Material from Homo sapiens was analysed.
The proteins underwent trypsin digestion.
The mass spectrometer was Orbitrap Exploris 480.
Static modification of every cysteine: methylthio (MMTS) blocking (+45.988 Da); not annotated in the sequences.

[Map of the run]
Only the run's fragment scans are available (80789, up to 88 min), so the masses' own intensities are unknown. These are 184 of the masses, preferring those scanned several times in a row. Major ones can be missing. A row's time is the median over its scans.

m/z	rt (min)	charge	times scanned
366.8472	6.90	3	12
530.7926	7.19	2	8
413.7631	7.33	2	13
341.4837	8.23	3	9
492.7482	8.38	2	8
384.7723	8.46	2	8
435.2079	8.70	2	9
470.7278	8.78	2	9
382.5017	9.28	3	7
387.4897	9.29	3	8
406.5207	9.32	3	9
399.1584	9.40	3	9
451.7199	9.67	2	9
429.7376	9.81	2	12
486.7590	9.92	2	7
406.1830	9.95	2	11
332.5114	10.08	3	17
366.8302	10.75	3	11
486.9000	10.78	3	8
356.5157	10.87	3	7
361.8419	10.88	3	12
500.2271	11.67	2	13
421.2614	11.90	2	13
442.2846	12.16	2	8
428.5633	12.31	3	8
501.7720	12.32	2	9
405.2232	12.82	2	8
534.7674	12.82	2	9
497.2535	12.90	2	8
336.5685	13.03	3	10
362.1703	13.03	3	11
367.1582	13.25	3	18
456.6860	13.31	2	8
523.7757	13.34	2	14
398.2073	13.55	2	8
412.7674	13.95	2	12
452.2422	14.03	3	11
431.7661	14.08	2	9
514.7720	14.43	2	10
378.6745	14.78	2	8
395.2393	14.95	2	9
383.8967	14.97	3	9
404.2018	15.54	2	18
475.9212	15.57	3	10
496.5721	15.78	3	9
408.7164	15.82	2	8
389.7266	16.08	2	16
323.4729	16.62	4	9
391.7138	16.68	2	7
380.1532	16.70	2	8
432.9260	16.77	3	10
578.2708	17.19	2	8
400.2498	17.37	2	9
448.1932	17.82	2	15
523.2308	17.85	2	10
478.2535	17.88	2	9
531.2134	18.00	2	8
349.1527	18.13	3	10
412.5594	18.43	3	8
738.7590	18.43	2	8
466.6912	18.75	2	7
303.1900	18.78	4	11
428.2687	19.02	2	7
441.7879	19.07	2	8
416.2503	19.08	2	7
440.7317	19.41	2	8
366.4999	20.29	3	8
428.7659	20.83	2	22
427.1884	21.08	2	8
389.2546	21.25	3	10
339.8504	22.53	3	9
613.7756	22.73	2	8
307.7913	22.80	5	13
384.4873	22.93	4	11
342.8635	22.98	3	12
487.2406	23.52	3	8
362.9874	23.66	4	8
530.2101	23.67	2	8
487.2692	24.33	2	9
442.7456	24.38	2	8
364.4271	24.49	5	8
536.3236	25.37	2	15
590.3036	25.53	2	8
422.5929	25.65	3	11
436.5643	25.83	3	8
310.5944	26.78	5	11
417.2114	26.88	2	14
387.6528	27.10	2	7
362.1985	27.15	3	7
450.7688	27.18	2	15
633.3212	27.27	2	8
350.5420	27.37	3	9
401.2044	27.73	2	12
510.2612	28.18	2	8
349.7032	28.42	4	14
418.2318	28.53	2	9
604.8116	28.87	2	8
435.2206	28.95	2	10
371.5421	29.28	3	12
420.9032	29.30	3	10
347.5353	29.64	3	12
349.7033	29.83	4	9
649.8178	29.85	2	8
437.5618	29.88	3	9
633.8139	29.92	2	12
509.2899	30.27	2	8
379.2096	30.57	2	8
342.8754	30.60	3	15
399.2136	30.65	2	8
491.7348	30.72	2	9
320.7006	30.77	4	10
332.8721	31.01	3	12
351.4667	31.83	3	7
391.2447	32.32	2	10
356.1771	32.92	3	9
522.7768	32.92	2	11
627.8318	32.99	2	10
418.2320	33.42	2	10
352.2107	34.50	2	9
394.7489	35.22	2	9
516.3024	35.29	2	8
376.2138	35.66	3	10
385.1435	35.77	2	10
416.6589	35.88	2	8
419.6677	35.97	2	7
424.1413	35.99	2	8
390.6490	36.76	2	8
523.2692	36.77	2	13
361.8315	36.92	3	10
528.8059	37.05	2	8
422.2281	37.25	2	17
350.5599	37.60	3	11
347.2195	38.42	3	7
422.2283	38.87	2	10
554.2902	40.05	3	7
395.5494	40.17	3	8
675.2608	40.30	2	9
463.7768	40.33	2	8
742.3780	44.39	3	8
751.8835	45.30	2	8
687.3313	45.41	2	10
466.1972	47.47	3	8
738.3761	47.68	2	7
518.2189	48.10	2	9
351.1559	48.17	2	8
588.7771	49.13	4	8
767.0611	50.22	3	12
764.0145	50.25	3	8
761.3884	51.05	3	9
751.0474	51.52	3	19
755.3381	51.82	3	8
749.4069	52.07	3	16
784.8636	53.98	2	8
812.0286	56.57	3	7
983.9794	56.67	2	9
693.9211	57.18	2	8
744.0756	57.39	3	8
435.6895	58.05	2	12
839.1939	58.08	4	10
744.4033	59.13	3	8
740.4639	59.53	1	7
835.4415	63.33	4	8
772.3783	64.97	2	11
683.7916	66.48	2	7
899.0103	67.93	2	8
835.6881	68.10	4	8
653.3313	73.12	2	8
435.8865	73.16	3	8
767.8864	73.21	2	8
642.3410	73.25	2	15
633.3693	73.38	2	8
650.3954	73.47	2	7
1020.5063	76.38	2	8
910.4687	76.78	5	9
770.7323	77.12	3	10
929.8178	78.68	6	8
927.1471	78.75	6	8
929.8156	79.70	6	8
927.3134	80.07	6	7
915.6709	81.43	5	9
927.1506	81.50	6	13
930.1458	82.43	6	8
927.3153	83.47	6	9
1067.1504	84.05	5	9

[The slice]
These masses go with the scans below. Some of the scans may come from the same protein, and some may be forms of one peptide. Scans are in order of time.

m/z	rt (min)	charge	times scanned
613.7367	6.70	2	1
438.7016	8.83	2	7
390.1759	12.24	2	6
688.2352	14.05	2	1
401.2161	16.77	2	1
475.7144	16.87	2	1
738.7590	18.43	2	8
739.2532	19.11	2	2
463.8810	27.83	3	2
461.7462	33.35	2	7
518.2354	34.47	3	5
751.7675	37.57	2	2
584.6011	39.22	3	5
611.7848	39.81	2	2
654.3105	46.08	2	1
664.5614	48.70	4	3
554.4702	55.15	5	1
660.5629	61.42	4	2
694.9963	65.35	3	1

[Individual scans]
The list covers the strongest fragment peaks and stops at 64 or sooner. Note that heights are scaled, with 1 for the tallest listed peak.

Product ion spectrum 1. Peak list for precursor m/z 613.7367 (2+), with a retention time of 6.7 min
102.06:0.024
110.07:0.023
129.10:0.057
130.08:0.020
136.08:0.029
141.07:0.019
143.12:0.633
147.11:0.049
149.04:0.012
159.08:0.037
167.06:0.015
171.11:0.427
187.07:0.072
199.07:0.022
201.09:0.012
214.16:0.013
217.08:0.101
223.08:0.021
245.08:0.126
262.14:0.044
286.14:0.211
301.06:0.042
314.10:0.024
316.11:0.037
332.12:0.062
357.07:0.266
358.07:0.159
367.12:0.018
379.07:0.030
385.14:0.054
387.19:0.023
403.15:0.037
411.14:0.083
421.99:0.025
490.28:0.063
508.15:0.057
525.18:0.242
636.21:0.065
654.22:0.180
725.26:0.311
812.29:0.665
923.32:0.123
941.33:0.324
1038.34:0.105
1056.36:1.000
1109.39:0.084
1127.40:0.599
Best candidate: VADESAENCDK
Reliability: almost certain
Source protein: Albumin (ALB, P02768)
Fragment ions: y1 (147.11), y2 (262.14), y3 (411.14), y4 (525.18), y5 (654.22), y6 (725.26), y7 (812.29), y8 (941.33), y9 (1056.36), y10 (1127.40), b2 (171.11), y1-H2O (129.10), y4-NH3 (508.15), y5-H2O (636.21), y8-H2O (923.32), y9-H2O (1038.34), y10-H2O (1109.39), a2 (143.12), SA-H2O internal (141.07), SA internal (159.08), AD internal (187.07), ES-H2O internal (199.07), AE internal (201.09), ES internal (217.08), DE internal (245.08), ADE internal (316.11), NCD internal (379.07), ADES internal (403.15), immonium E (102.06)

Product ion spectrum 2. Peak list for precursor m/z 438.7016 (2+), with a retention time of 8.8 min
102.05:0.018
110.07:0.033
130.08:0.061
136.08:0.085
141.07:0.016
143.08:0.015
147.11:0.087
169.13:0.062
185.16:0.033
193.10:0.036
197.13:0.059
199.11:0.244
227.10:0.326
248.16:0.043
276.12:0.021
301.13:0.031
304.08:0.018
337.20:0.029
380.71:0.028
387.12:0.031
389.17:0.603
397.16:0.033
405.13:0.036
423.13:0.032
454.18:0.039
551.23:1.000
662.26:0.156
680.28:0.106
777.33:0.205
Best candidate: VPEPGCTK
Reliability: almost certain
Source protein: Small proline-rich protein 3 (SPRR3, Q9UBC9)
Fragment ions: y1 (147.11), y2 (248.16), y3 (397.16), y4 (454.18), y5 (551.23), y5^2+ (276.12), y6 (680.28), y7 (777.33), y7^2+ (389.17), b2 (197.13), y1-NH3 (130.08), y6-H2O (662.26), a2 (169.13), PE-CO internal (199.11), PE internal (227.10), PGC internal (304.08), PGCT internal (405.13), immonium E (102.05)

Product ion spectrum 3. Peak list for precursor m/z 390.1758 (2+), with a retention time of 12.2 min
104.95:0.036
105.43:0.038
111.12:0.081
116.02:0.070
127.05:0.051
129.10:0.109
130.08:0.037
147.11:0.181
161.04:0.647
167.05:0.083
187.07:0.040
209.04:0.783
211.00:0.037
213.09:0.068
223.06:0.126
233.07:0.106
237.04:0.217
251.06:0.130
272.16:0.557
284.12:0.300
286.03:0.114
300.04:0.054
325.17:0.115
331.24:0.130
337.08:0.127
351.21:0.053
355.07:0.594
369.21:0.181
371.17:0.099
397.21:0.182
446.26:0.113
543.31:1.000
Best candidate: SCPDAIK
Reliability: highly likely
Source protein: CD9 antigen (CD9, P21926)
Fragment ions: y1 (147.11), y3 (331.24), y4 (446.26), y5 (543.31), y5^2+ (272.16), b2 (237.04), y1-H2O (129.10), a2 (209.04), PD internal (213.09), PDA internal (284.12), PDAI internal (397.21)

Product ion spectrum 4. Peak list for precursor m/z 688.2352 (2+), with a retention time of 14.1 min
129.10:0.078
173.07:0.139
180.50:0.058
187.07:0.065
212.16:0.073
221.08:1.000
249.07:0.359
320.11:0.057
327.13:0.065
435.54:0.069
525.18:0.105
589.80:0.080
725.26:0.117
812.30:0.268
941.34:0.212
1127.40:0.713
Against scan 1, the neutral mass is about 149.00 Da heavier. Shared peaks include that scan's y4, y6, y7, y8 and y10. Moved by the same mass: that scan's b2 to 320.11 (b3 here).
Best candidate: CVADESAENCDK
Reliability: almost certain
Source protein: Albumin (ALB, P02768)
Fragment ions: y4 (525.18), y6 (725.26), y7 (812.30), y8 (941.34), y10 (1127.40), b2 (249.07), b3 (320.11), y1-H2O (129.10), a2 (221.08), AD internal (187.07)

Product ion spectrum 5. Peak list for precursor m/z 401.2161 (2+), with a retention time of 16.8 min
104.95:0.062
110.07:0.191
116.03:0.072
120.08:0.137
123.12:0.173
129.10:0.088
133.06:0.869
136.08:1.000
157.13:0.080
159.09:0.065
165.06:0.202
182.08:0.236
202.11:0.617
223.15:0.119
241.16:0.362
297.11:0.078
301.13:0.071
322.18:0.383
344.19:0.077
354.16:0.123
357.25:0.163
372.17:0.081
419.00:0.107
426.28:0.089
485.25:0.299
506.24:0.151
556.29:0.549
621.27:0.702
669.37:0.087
Best candidate: AIHYALN
Reliability: highly likely
Source protein: CD9 antigen (CD9, P21926)
Fragment ions: y1 (133.06), b3 (322.18), b4 (485.25), b5 (556.29), b6 (669.37), y1-NH3 (116.03), a2 (157.13), HY internal (301.13), HYA internal (372.17), immonium H (110.07), immonium Y (136.08)

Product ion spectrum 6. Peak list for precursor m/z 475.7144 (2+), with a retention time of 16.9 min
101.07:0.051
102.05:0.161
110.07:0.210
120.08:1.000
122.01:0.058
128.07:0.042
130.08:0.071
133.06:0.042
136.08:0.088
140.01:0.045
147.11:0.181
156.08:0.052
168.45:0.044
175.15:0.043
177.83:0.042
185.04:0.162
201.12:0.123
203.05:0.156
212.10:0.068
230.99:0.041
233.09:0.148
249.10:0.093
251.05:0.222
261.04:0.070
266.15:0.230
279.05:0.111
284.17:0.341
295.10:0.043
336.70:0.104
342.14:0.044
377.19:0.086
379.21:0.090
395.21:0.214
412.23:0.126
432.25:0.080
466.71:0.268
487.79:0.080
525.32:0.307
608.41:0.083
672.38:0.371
Best candidate: ECFLQHK
Reliability: almost certain
Source protein: Albumin (ALB, P02768)
Fragment ions: y1 (147.11), y2 (284.17), y3 (412.23), y4 (525.32), y5 (672.38), y5^2+ (336.70), b2 (279.05), y1-NH3 (130.08), y3-NH3 (395.21), b2-H2O (261.04), a1 (102.05), a2 (251.05), prec-H2O^2+ (466.71), LQH internal (379.21), immonium Q (101.07), immonium H (110.07), immonium F (120.08)

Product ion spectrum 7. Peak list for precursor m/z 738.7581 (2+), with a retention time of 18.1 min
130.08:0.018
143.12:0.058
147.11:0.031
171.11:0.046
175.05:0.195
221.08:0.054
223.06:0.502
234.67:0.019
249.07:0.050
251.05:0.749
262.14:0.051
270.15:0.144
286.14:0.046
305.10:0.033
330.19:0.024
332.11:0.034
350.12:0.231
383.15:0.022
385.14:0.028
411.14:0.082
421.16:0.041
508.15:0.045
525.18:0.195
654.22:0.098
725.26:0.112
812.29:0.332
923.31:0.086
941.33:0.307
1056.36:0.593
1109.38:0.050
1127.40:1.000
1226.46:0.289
Compared with scan 4, this peptide measures about 101.05 Da heavier. Shared peaks include that scan's y4, y6, y7, y8 and y10. Shifted by that mass: scan 4's b2 to 350.12 (b3 here), b3 to 421.16 (b4 here).
Best candidate: TCVADESAENCDK
Reliability: almost certain
Source protein: Albumin (ALB, P02768)
Fragment ions: y1 (147.11), y2 (262.14), y3 (411.14), y4 (525.18), y5 (654.22), y6 (725.26), y7 (812.29), y8 (941.33), y9 (1056.36), y10 (1127.40), y11 (1226.46), b2 (251.05), b3 (350.12), b4 (421.16), y10-H2O (1109.38), b3-H2O (332.11), a2 (223.06), VA-CO internal (143.12), VA internal (171.11), CV-CO internal (221.08), CV internal (249.07), VAD internal (286.14)

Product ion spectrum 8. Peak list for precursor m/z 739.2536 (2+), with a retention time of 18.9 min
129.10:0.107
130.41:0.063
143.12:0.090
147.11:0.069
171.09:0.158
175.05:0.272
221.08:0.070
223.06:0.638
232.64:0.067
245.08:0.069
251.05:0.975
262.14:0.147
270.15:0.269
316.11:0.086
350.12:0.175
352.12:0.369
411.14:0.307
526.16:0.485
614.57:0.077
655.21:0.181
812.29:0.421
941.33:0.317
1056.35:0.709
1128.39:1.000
Best candidate: TCVADESAEN[Deamidated]CDK
Reliability: about even
Source protein: Albumin (ALB, P02768), if the peptide is right
Fragment ions: y1 (147.11), y2 (262.14), y3 (411.14), y4 (526.16), y5 (655.21), y10 (1128.39), b2 (251.05), b3 (350.12), y1-H2O (129.10), a2 (223.06), ADE internal (316.11)

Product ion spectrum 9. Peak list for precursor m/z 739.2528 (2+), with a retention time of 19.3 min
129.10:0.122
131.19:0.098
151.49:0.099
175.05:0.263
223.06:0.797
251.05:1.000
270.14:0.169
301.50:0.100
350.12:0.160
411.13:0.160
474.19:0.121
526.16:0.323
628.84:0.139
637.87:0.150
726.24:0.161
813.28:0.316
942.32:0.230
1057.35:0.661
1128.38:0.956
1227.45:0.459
Relative to scan 7, this peptide measures about 0.99 Da heavier. Recurring here: scan 7's b2, b3 and y3. Moved by the same mass: that scan's y4 to 526.16, y6 to 726.24, y7 to 813.28, y8 to 942.32, y9 to 1057.35.
Best candidate: TCVADESAEN[Deamidated]CDK
Reliability: almost certain
Source protein: Albumin (ALB, P02768)
Fragment ions: y3 (411.13), y4 (526.16), y6 (726.24), y7 (813.28), y8 (942.32), y9 (1057.35), y10 (1128.38), y11 (1227.45), b2 (251.05), b3 (350.12), y1-H2O (129.10), a2 (223.06)

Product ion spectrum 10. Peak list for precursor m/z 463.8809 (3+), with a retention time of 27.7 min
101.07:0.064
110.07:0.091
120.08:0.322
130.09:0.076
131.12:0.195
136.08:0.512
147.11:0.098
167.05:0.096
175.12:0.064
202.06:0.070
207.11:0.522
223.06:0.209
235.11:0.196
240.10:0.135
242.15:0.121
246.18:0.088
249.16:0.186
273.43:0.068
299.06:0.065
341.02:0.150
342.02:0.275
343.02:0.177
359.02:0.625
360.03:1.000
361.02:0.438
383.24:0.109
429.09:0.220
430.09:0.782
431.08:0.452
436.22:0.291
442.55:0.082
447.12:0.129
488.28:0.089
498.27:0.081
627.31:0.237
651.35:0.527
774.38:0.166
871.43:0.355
Best candidate: LQQCPFEDHVK
Reliability: almost certain
Source protein: Albumin (ALB, P02768)
Fragment ions: y1 (147.11), y2 (246.18), y3 (383.24), y4 (498.27), y5 (627.31), y6 (774.38), y7 (871.43), y7^2+ (436.22), b2 (242.15), y1-NH3 (130.09), immonium Q (101.07), immonium H (110.07), immonium F (120.08)

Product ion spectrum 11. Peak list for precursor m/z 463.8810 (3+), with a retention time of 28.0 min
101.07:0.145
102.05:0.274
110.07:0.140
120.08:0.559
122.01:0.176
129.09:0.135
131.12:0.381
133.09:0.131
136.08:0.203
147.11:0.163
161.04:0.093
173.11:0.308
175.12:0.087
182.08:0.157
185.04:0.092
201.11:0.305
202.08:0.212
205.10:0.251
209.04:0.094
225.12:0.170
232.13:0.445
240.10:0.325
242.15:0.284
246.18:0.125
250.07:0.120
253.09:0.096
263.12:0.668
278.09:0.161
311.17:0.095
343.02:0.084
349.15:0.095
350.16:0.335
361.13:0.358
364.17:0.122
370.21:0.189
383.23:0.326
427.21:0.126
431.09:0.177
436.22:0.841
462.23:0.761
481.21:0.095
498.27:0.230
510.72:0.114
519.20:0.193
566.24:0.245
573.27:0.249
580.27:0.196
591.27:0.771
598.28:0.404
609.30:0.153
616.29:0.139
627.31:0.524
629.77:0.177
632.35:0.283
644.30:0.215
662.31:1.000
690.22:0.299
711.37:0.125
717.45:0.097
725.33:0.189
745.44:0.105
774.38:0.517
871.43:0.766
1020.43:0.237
Same precursor as scan 10 and at about the same time. Recurring here: scan 10's b2, y1, y2, y4, y5, y6, y7 and y7^2+.
Best candidate: LQQCPFEDHVK
Reliability: almost certain
Source protein: Albumin (ALB, P02768)
Fragment ions: y1 (147.11), y2 (246.18), y4 (498.27), y5 (627.31), y6 (774.38), y7 (871.43), y7^2+ (436.22), y8 (1020.43), y8^2+ (510.72), b2 (242.15), b3 (370.21), b4 (519.20), y5-H2O (609.30), y7-H2O^2+ (427.21), y9-NH3^2+ (566.24), y10-H2O^2+ (629.77), b2-NH3 (225.12), PFEDHV internal (725.33), immonium Q (101.07), immonium E (102.05), immonium H (110.07), immonium F (120.08)

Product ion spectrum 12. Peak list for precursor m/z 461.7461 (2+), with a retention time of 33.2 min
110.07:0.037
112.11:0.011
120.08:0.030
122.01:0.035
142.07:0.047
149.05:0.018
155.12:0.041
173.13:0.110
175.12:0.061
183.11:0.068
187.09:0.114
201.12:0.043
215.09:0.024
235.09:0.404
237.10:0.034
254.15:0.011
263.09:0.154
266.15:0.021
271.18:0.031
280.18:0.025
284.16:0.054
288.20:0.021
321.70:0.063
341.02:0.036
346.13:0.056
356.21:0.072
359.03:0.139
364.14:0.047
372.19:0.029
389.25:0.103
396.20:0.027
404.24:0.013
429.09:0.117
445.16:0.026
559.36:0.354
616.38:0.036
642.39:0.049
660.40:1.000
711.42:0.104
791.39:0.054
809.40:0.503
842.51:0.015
Best candidate: LCTVATLR
Reliability: almost certain
Source protein: Albumin (ALB, P02768)
Fragment ions: y1 (175.12), y2 (288.20), y3 (389.25), y5 (559.36), y5^2+ (280.18), y6 (660.40), y7 (809.40), b2 (263.09), b3 (364.14), y2-NH3 (271.18), y6-H2O (642.39), y6-H2O^2+ (321.70), y7-H2O (791.39), y7-H2O^2+ (396.20), b3-H2O (346.13), a2 (235.09), TV-CO internal (173.13), TV-H2O internal (183.11), TV internal (201.12)

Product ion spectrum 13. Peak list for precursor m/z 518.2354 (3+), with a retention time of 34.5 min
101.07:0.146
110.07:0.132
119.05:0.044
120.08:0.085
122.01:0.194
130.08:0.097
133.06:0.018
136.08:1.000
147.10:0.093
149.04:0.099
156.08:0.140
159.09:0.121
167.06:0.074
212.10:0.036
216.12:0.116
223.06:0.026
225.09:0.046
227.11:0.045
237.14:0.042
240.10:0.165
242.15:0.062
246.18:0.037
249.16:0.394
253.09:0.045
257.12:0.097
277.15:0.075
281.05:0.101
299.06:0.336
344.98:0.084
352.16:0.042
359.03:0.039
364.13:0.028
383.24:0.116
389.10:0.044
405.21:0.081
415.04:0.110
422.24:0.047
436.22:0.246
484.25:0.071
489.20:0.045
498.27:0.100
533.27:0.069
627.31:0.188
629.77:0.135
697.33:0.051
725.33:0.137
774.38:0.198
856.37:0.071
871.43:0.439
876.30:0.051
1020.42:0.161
Against scan 11, the neutral mass is about 163.06 Da heavier. Recurring here: that scan's y2, y4, y5, y6, y7, y7^2+ and y8. Shifted by that mass: that scan's b3 to 533.27 (b4 here).
Best candidate: YLQQCPFEDHVK
Reliability: almost certain
Source protein: Albumin (ALB, P02768)
Fragment ions: y2 (246.18), y3 (383.24), y4 (498.27), y5 (627.31), y6 (774.38), y7 (871.43), y7^2+ (436.22), y8 (1020.42), b2 (277.15), b4 (533.27), y10-H2O^2+ (629.77), a2 (249.16), HV internal (237.14), LQ internal (242.15), DH internal (253.09), QQ internal (257.12), DHV internal (352.16), PFED internal (489.20), PFEDHV internal (725.33), immonium Q (101.07), immonium H (110.07), immonium F (120.08), immonium Y (136.08)

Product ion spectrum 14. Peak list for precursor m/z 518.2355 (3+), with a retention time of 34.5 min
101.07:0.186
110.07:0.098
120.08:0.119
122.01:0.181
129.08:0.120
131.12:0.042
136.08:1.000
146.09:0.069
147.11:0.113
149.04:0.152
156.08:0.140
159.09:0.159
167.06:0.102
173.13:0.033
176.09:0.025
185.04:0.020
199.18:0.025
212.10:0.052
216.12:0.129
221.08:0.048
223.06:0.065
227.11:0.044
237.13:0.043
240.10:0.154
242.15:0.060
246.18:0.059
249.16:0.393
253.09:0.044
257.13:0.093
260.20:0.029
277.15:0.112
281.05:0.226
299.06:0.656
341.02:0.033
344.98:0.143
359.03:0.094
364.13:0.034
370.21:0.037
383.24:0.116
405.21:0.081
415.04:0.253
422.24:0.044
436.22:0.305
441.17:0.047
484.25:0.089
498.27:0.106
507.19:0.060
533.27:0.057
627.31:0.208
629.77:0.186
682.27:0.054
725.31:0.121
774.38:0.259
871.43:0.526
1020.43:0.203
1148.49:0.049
The same precursor as scan 13 and at about the same time. The peaks in common include that scan's y2, y3, y4, y5, y6, y7, y7^2+ and y8.
Best candidate: YLQQCPFEDHVK
Reliability: almost certain
Source protein: Albumin (ALB, P02768)
Fragment ions: y1 (147.11), y2 (246.18), y3 (383.24), y4 (498.27), y5 (627.31), y6 (774.38), y7 (871.43), y7^2+ (436.22), y8 (1020.43), y9 (1148.49), b2 (277.15), b3 (405.21), b4 (533.27), b5 (682.27), y10-H2O^2+ (629.77), a2 (249.16), HV internal (237.13), LQ internal (242.15), DH internal (253.09), QQ internal (257.13), LQQ internal (370.21), immonium Q (101.07), immonium H (110.07), immonium F (120.08), immonium Y (136.08)

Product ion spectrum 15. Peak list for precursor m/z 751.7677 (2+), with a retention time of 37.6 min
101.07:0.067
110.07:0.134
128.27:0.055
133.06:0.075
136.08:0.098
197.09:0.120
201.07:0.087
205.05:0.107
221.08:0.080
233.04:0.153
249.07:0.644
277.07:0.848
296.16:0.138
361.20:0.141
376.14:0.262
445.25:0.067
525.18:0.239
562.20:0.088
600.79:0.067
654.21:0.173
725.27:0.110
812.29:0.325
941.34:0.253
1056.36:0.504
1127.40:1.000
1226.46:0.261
Compared with scan 7, this peptide measures about 26.02 Da heavier. The peaks in common include scan 7's y4, y5, y6, y7, y8, y9, y10 and y11. Moved by the same mass: that scan's b2 to 277.07, b3 to 376.14.
Best candidate: [Delta:H(2)C(2)]-TCVADESAENCDK
Reliability: highly likely
Source protein: Albumin (ALB, P02768)
Fragment ions: y4 (525.18), y5 (654.21), y6 (725.27), y7 (812.29), y8 (941.34), y9 (1056.36), y10 (1127.40), y11 (1226.46), b2 (277.07), b3 (376.14), b5 (562.20), a2 (249.07)

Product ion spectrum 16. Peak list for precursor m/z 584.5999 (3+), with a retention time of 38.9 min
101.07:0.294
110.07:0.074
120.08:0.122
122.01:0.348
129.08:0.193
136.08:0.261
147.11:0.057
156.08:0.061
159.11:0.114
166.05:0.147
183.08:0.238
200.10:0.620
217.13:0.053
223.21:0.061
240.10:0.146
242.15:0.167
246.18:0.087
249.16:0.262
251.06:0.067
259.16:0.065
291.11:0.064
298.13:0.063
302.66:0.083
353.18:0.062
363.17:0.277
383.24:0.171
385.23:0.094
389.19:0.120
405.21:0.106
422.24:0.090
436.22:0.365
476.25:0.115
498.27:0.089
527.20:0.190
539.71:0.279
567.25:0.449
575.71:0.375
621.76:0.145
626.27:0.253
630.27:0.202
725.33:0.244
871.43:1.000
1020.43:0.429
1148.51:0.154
Against scan 14, the neutral mass is about 199.09 Da heavier. The peaks in common include scan 14's y1, y2, y3, y4, y7, y7^2+ and y8. Shifted by that mass: that scan's b2 to 476.25 (b4 here).
Best candidate: AQYLQQCPFEDHVK
Reliability: almost certain
Source protein: Albumin (ALB, P02768)
Fragment ions: y1 (147.11), y2 (246.18), y3 (383.24), y4 (498.27), y7 (871.43), y7^2+ (436.22), y8 (1020.43), b2 (200.10), b3 (363.17), b4 (476.25), y10-NH3^2+ (630.27), b2-NH3 (183.08), LQ internal (242.15), PFEDHV internal (725.33), immonium Q (101.07), immonium H (110.07), immonium F (120.08), immonium Y (136.08)

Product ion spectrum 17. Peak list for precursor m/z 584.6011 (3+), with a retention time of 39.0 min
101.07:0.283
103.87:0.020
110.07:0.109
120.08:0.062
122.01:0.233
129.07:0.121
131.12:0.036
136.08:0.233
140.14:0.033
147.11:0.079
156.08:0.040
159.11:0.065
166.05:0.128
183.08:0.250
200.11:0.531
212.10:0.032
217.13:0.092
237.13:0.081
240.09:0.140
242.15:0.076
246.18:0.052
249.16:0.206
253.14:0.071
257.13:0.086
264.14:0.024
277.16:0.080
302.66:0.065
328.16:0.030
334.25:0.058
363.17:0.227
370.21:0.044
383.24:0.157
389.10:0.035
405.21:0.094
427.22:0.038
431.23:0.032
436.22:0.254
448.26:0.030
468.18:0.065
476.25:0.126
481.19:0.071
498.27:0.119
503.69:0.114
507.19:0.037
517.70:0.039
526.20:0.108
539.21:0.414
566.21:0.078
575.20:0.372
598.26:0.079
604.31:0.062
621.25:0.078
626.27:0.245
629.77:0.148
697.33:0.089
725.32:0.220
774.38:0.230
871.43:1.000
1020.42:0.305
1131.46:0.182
Same precursor as scan 16 and at about the same time. The peaks in common include scan 16's b4, y1, y2, y3, y4, y7, y7^2+ and y8.
Best candidate: AQYLQQCPFEDHVK
Reliability: almost certain
Source protein: Albumin (ALB, P02768)
Fragment ions: y1 (147.11), y2 (246.18), y3 (383.24), y4 (498.27), y6 (774.38), y7 (871.43), y7^2+ (436.22), y8 (1020.42), b2 (200.11), b3 (363.17), b4 (476.25), b5 (604.31), y7-H2O^2+ (427.22), y9-NH3 (1131.46), y10-H2O^2+ (629.77), b2-NH3 (183.08), a4 (448.26), LQ internal (242.15), YL-CO internal (249.16), QQ internal (257.13), YL internal (277.16), LQQ internal (370.21), QYL internal (405.21), PFEDHV internal (725.32), immonium Q (101.07), immonium H (110.07), immonium F (120.08), immonium Y (136.08)

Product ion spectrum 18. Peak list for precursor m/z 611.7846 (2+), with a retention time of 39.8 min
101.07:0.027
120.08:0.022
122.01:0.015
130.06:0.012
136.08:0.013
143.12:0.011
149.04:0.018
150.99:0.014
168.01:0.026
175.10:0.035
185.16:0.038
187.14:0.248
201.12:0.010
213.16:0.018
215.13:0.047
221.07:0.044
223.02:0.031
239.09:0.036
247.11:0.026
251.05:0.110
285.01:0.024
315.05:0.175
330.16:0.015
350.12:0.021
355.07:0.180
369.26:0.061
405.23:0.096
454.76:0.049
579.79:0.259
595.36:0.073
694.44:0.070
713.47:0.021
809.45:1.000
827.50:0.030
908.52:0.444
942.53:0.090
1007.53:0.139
Best candidate: LVRPEVDVM[Oxidation]C
Reliability: almost certain
Source protein: Albumin (ALB, P02768)
Fragment ions: y1 (168.01), y2 (315.05), b2 (213.16), b3 (369.26), b5 (595.36), b7 (809.45), b7^2+ (405.23), b8 (908.52), b8^2+ (454.76), y2-CH4SO (251.05), y3-CH4SO (350.12), a2 (185.16), prec-CH4SO^2+ (579.79), VM[Oxidation] internal (247.11)

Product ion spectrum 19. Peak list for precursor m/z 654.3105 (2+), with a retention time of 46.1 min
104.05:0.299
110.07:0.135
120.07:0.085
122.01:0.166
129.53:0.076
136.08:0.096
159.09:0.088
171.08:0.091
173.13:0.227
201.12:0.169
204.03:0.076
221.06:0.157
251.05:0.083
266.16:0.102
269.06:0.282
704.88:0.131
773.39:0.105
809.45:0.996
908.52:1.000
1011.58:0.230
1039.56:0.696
Best candidate: LVRPEVDVMCT
Reliability: highly likely
Source protein: Albumin (ALB, P02768)
Fragment ions: y1 (120.07), y2 (269.06), b7 (809.45), b8 (908.52), b9 (1039.56), y2-H2O (251.05), immonium M (104.05)

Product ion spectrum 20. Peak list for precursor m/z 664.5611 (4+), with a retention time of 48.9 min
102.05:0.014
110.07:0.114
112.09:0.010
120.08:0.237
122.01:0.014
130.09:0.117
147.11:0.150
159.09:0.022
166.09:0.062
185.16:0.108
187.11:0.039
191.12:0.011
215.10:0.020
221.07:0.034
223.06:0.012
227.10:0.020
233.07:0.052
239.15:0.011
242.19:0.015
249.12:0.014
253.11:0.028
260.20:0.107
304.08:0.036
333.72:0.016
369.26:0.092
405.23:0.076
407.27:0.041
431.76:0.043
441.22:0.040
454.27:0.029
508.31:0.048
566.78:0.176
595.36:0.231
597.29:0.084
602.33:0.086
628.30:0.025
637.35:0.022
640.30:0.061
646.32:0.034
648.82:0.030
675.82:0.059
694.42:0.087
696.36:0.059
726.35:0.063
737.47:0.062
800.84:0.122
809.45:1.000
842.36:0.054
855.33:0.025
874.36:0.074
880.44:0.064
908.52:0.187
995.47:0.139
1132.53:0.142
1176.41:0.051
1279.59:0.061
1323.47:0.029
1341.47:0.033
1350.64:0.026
Against scan 18, this peptide measures about 1432.66 Da heavier. The peaks in common include scan 18's b3, b5, b7, b7^2+ and b8.
Best candidate: LVRPEVDVM[Oxidation]CTAFHDNEETFLK
Reliability: almost certain
Source protein: Albumin (ALB, P02768)
Fragment ions: y1 (147.11), y2 (260.20), y3 (407.27), y4 (508.31), y5 (637.35), y7 (880.44), y8 (995.47), y9 (1132.53), y9^2+ (566.78), y10 (1279.59), y10^2+ (640.30), y11 (1350.64), y11^2+ (675.82), y12^2+ (726.35), y13^2+ (800.84), y14^2+ (874.36), b3 (369.26), b5 (595.36), b6 (694.42), b7 (809.45), b7^2+ (405.23), b8 (908.52), y1-NH3 (130.09), y2-H2O (242.19), y14-CH4SO^2+ (842.36), a2 (185.16), VD-CO internal (187.11), VD internal (215.10), PE internal (227.10), TF internal (249.12), immonium E (102.05), immonium H (110.07), immonium R-NH3 (112.09), immonium F (120.08)

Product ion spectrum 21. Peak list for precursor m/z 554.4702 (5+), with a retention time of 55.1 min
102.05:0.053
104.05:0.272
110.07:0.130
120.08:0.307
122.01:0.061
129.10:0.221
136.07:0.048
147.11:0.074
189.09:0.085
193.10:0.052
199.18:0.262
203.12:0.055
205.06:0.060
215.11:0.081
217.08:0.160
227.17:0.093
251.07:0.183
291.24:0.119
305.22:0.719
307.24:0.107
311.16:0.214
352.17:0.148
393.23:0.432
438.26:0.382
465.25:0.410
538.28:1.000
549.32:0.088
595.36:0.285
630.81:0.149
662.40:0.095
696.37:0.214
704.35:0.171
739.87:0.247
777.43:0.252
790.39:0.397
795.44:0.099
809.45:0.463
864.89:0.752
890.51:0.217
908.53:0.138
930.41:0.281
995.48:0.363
Best candidate: LVRPEVDVMCTAFHDNEETFLKK isolated at M+1
Reliability: highly likely
Source protein: Albumin (ALB, P02768)
Fragment ions: y1 (147.11), y10^2+ (630.81), y11^2+ (704.35), y12^2+ (739.87), y13^2+ (790.39), y14^2+ (864.89), y15^2+ (930.41), b5 (595.36), b7 (809.45), b8 (908.53), y1-H2O (129.10), b8-H2O (890.51), immonium E (102.05), immonium M (104.05), immonium H (110.07), immonium F (120.08)

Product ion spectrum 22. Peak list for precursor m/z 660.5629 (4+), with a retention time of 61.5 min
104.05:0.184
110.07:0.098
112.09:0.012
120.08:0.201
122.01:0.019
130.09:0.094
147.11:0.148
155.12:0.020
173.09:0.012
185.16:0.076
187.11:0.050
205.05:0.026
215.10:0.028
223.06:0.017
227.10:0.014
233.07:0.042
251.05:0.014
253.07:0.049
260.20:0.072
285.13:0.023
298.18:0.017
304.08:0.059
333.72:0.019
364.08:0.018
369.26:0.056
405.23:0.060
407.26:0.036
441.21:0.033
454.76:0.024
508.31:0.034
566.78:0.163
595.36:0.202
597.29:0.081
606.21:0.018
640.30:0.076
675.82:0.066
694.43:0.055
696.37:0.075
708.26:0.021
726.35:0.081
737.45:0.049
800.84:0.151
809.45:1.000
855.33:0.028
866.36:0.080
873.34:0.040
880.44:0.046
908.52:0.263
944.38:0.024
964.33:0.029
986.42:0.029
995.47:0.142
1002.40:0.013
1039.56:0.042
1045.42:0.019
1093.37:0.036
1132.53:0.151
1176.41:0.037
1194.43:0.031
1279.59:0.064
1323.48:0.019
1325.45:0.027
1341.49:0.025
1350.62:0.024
Compared with scan 20, this peptide measures about 15.99 Da lighter. The peaks in common include scan 20's y9, y9^2+, y10, y10^2+, y11, y11^2+, y12^2+ and y13^2+. Moved by the same mass, divided by the ion's charge: scan 20's y14^2+ to 866.36.
Best candidate: LVRPEVDVMCTAFHDNEETFLK
Reliability: almost certain
Source protein: Albumin (ALB, P02768)
Fragment ions: y1 (147.11), y2 (260.20), y3 (407.26), y4 (508.31), y7 (880.44), y8 (995.47), y9 (1132.53), y9^2+ (566.78), y10 (1279.59), y10^2+ (640.30), y11 (1350.62), y11^2+ (675.82), y12^2+ (726.35), y13^2+ (800.84), y14^2+ (866.36), b3 (369.26), b5 (595.36), b5^2+ (298.18), b6 (694.43), b7 (809.45), b7^2+ (405.23), b8 (908.52), b8^2+ (454.76), b9 (1039.56), y1-NH3 (130.09), a2 (185.16), TA internal (173.09), VD-CO internal (187.11), VD internal (215.10), CT-CO internal (223.06), PE internal (227.10), CT internal (251.05), FH internal (285.13), immonium M (104.05), immonium H (110.07), immonium R-NH3 (112.09), immonium F (120.08)

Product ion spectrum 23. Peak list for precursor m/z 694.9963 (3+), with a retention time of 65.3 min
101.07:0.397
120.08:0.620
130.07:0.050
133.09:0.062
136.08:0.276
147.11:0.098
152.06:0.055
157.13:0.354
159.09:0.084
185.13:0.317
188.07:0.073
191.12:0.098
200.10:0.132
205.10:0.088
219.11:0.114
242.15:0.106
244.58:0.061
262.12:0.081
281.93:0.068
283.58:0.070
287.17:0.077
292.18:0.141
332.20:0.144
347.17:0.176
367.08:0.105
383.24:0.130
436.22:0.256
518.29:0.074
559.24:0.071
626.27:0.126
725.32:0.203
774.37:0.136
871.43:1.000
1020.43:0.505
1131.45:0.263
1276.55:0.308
Relative to scan 17, this peptide measures about 331.19 Da heavier. The peaks in common include scan 17's y1, y3, y6, y7, y7^2+ and y8.
Best candidate: IAFAQYLQQCPFEDHVK
Reliability: almost certain
Source protein: Albumin (ALB, P02768)
Fragment ions: y1 (147.11), y3 (383.24), y6 (774.37), y7 (871.43), y7^2+ (436.22), y8 (1020.43), y10 (1276.55), b2 (185.13), b3 (332.20), y9-NH3 (1131.45), a2 (157.13), AF-CO internal (191.12), AQ internal (200.10), AF internal (219.11), LQ internal (242.15), FAQ internal (347.17), PFEDHV internal (725.32), immonium Q (101.07), immonium F (120.08), immonium Y (136.08)

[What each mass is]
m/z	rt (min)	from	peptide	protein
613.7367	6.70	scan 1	VADESAENCDK	ALB
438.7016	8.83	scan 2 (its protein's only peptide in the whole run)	VPEPGCTK	SPRR3 (rests on one peptide)
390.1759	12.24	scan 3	SCPDAIK	CD9
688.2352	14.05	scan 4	CVADESAENCDK	ALB
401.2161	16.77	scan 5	AIHYALN	CD9
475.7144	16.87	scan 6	ECFLQHK	ALB
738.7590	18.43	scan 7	TCVADESAENCDK	ALB
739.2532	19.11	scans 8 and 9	TCVADESAEN[Deamidated]CDK	ALB
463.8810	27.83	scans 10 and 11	LQQCPFEDHVK	ALB
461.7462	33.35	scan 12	LCTVATLR	ALB
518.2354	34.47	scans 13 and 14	YLQQCPFEDHVK	ALB
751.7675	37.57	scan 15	[Delta:H(2)C(2)]-TCVADESAENCDK	ALB
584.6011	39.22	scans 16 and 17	AQYLQQCPFEDHVK	ALB
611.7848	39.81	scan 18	LVRPEVDVM[Oxidation]C	ALB
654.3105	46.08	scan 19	LVRPEVDVMCT	ALB
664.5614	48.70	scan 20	LVRPEVDVM[Oxidation]CTAFHDNEETFLK	ALB
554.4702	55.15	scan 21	LVRPEVDVMCTAFHDNEETFLKK isolated at M+1	ALB
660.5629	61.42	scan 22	LVRPEVDVMCTAFHDNEETFLK	ALB
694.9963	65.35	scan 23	IAFAQYLQQCPFEDHVK	ALB

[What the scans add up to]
- Scans 1, 4, 6, 7, 9, 10, 11, 12, 13, 14, 15, 16, 17, 18, 19, 20, 21, 22 and 23: 13 peptides of Albumin (ALB, P02768). These scans cover residues 49-65, 76-88, 98-105, 124-130 and 139-161 of its 609 residues. Scan 8 may belong here too.
- Scans 3 and 5: 2 peptides of CD9 antigen (CD9, P21926). These scans cover residues 145-151 and 180-186 of its 228 residues.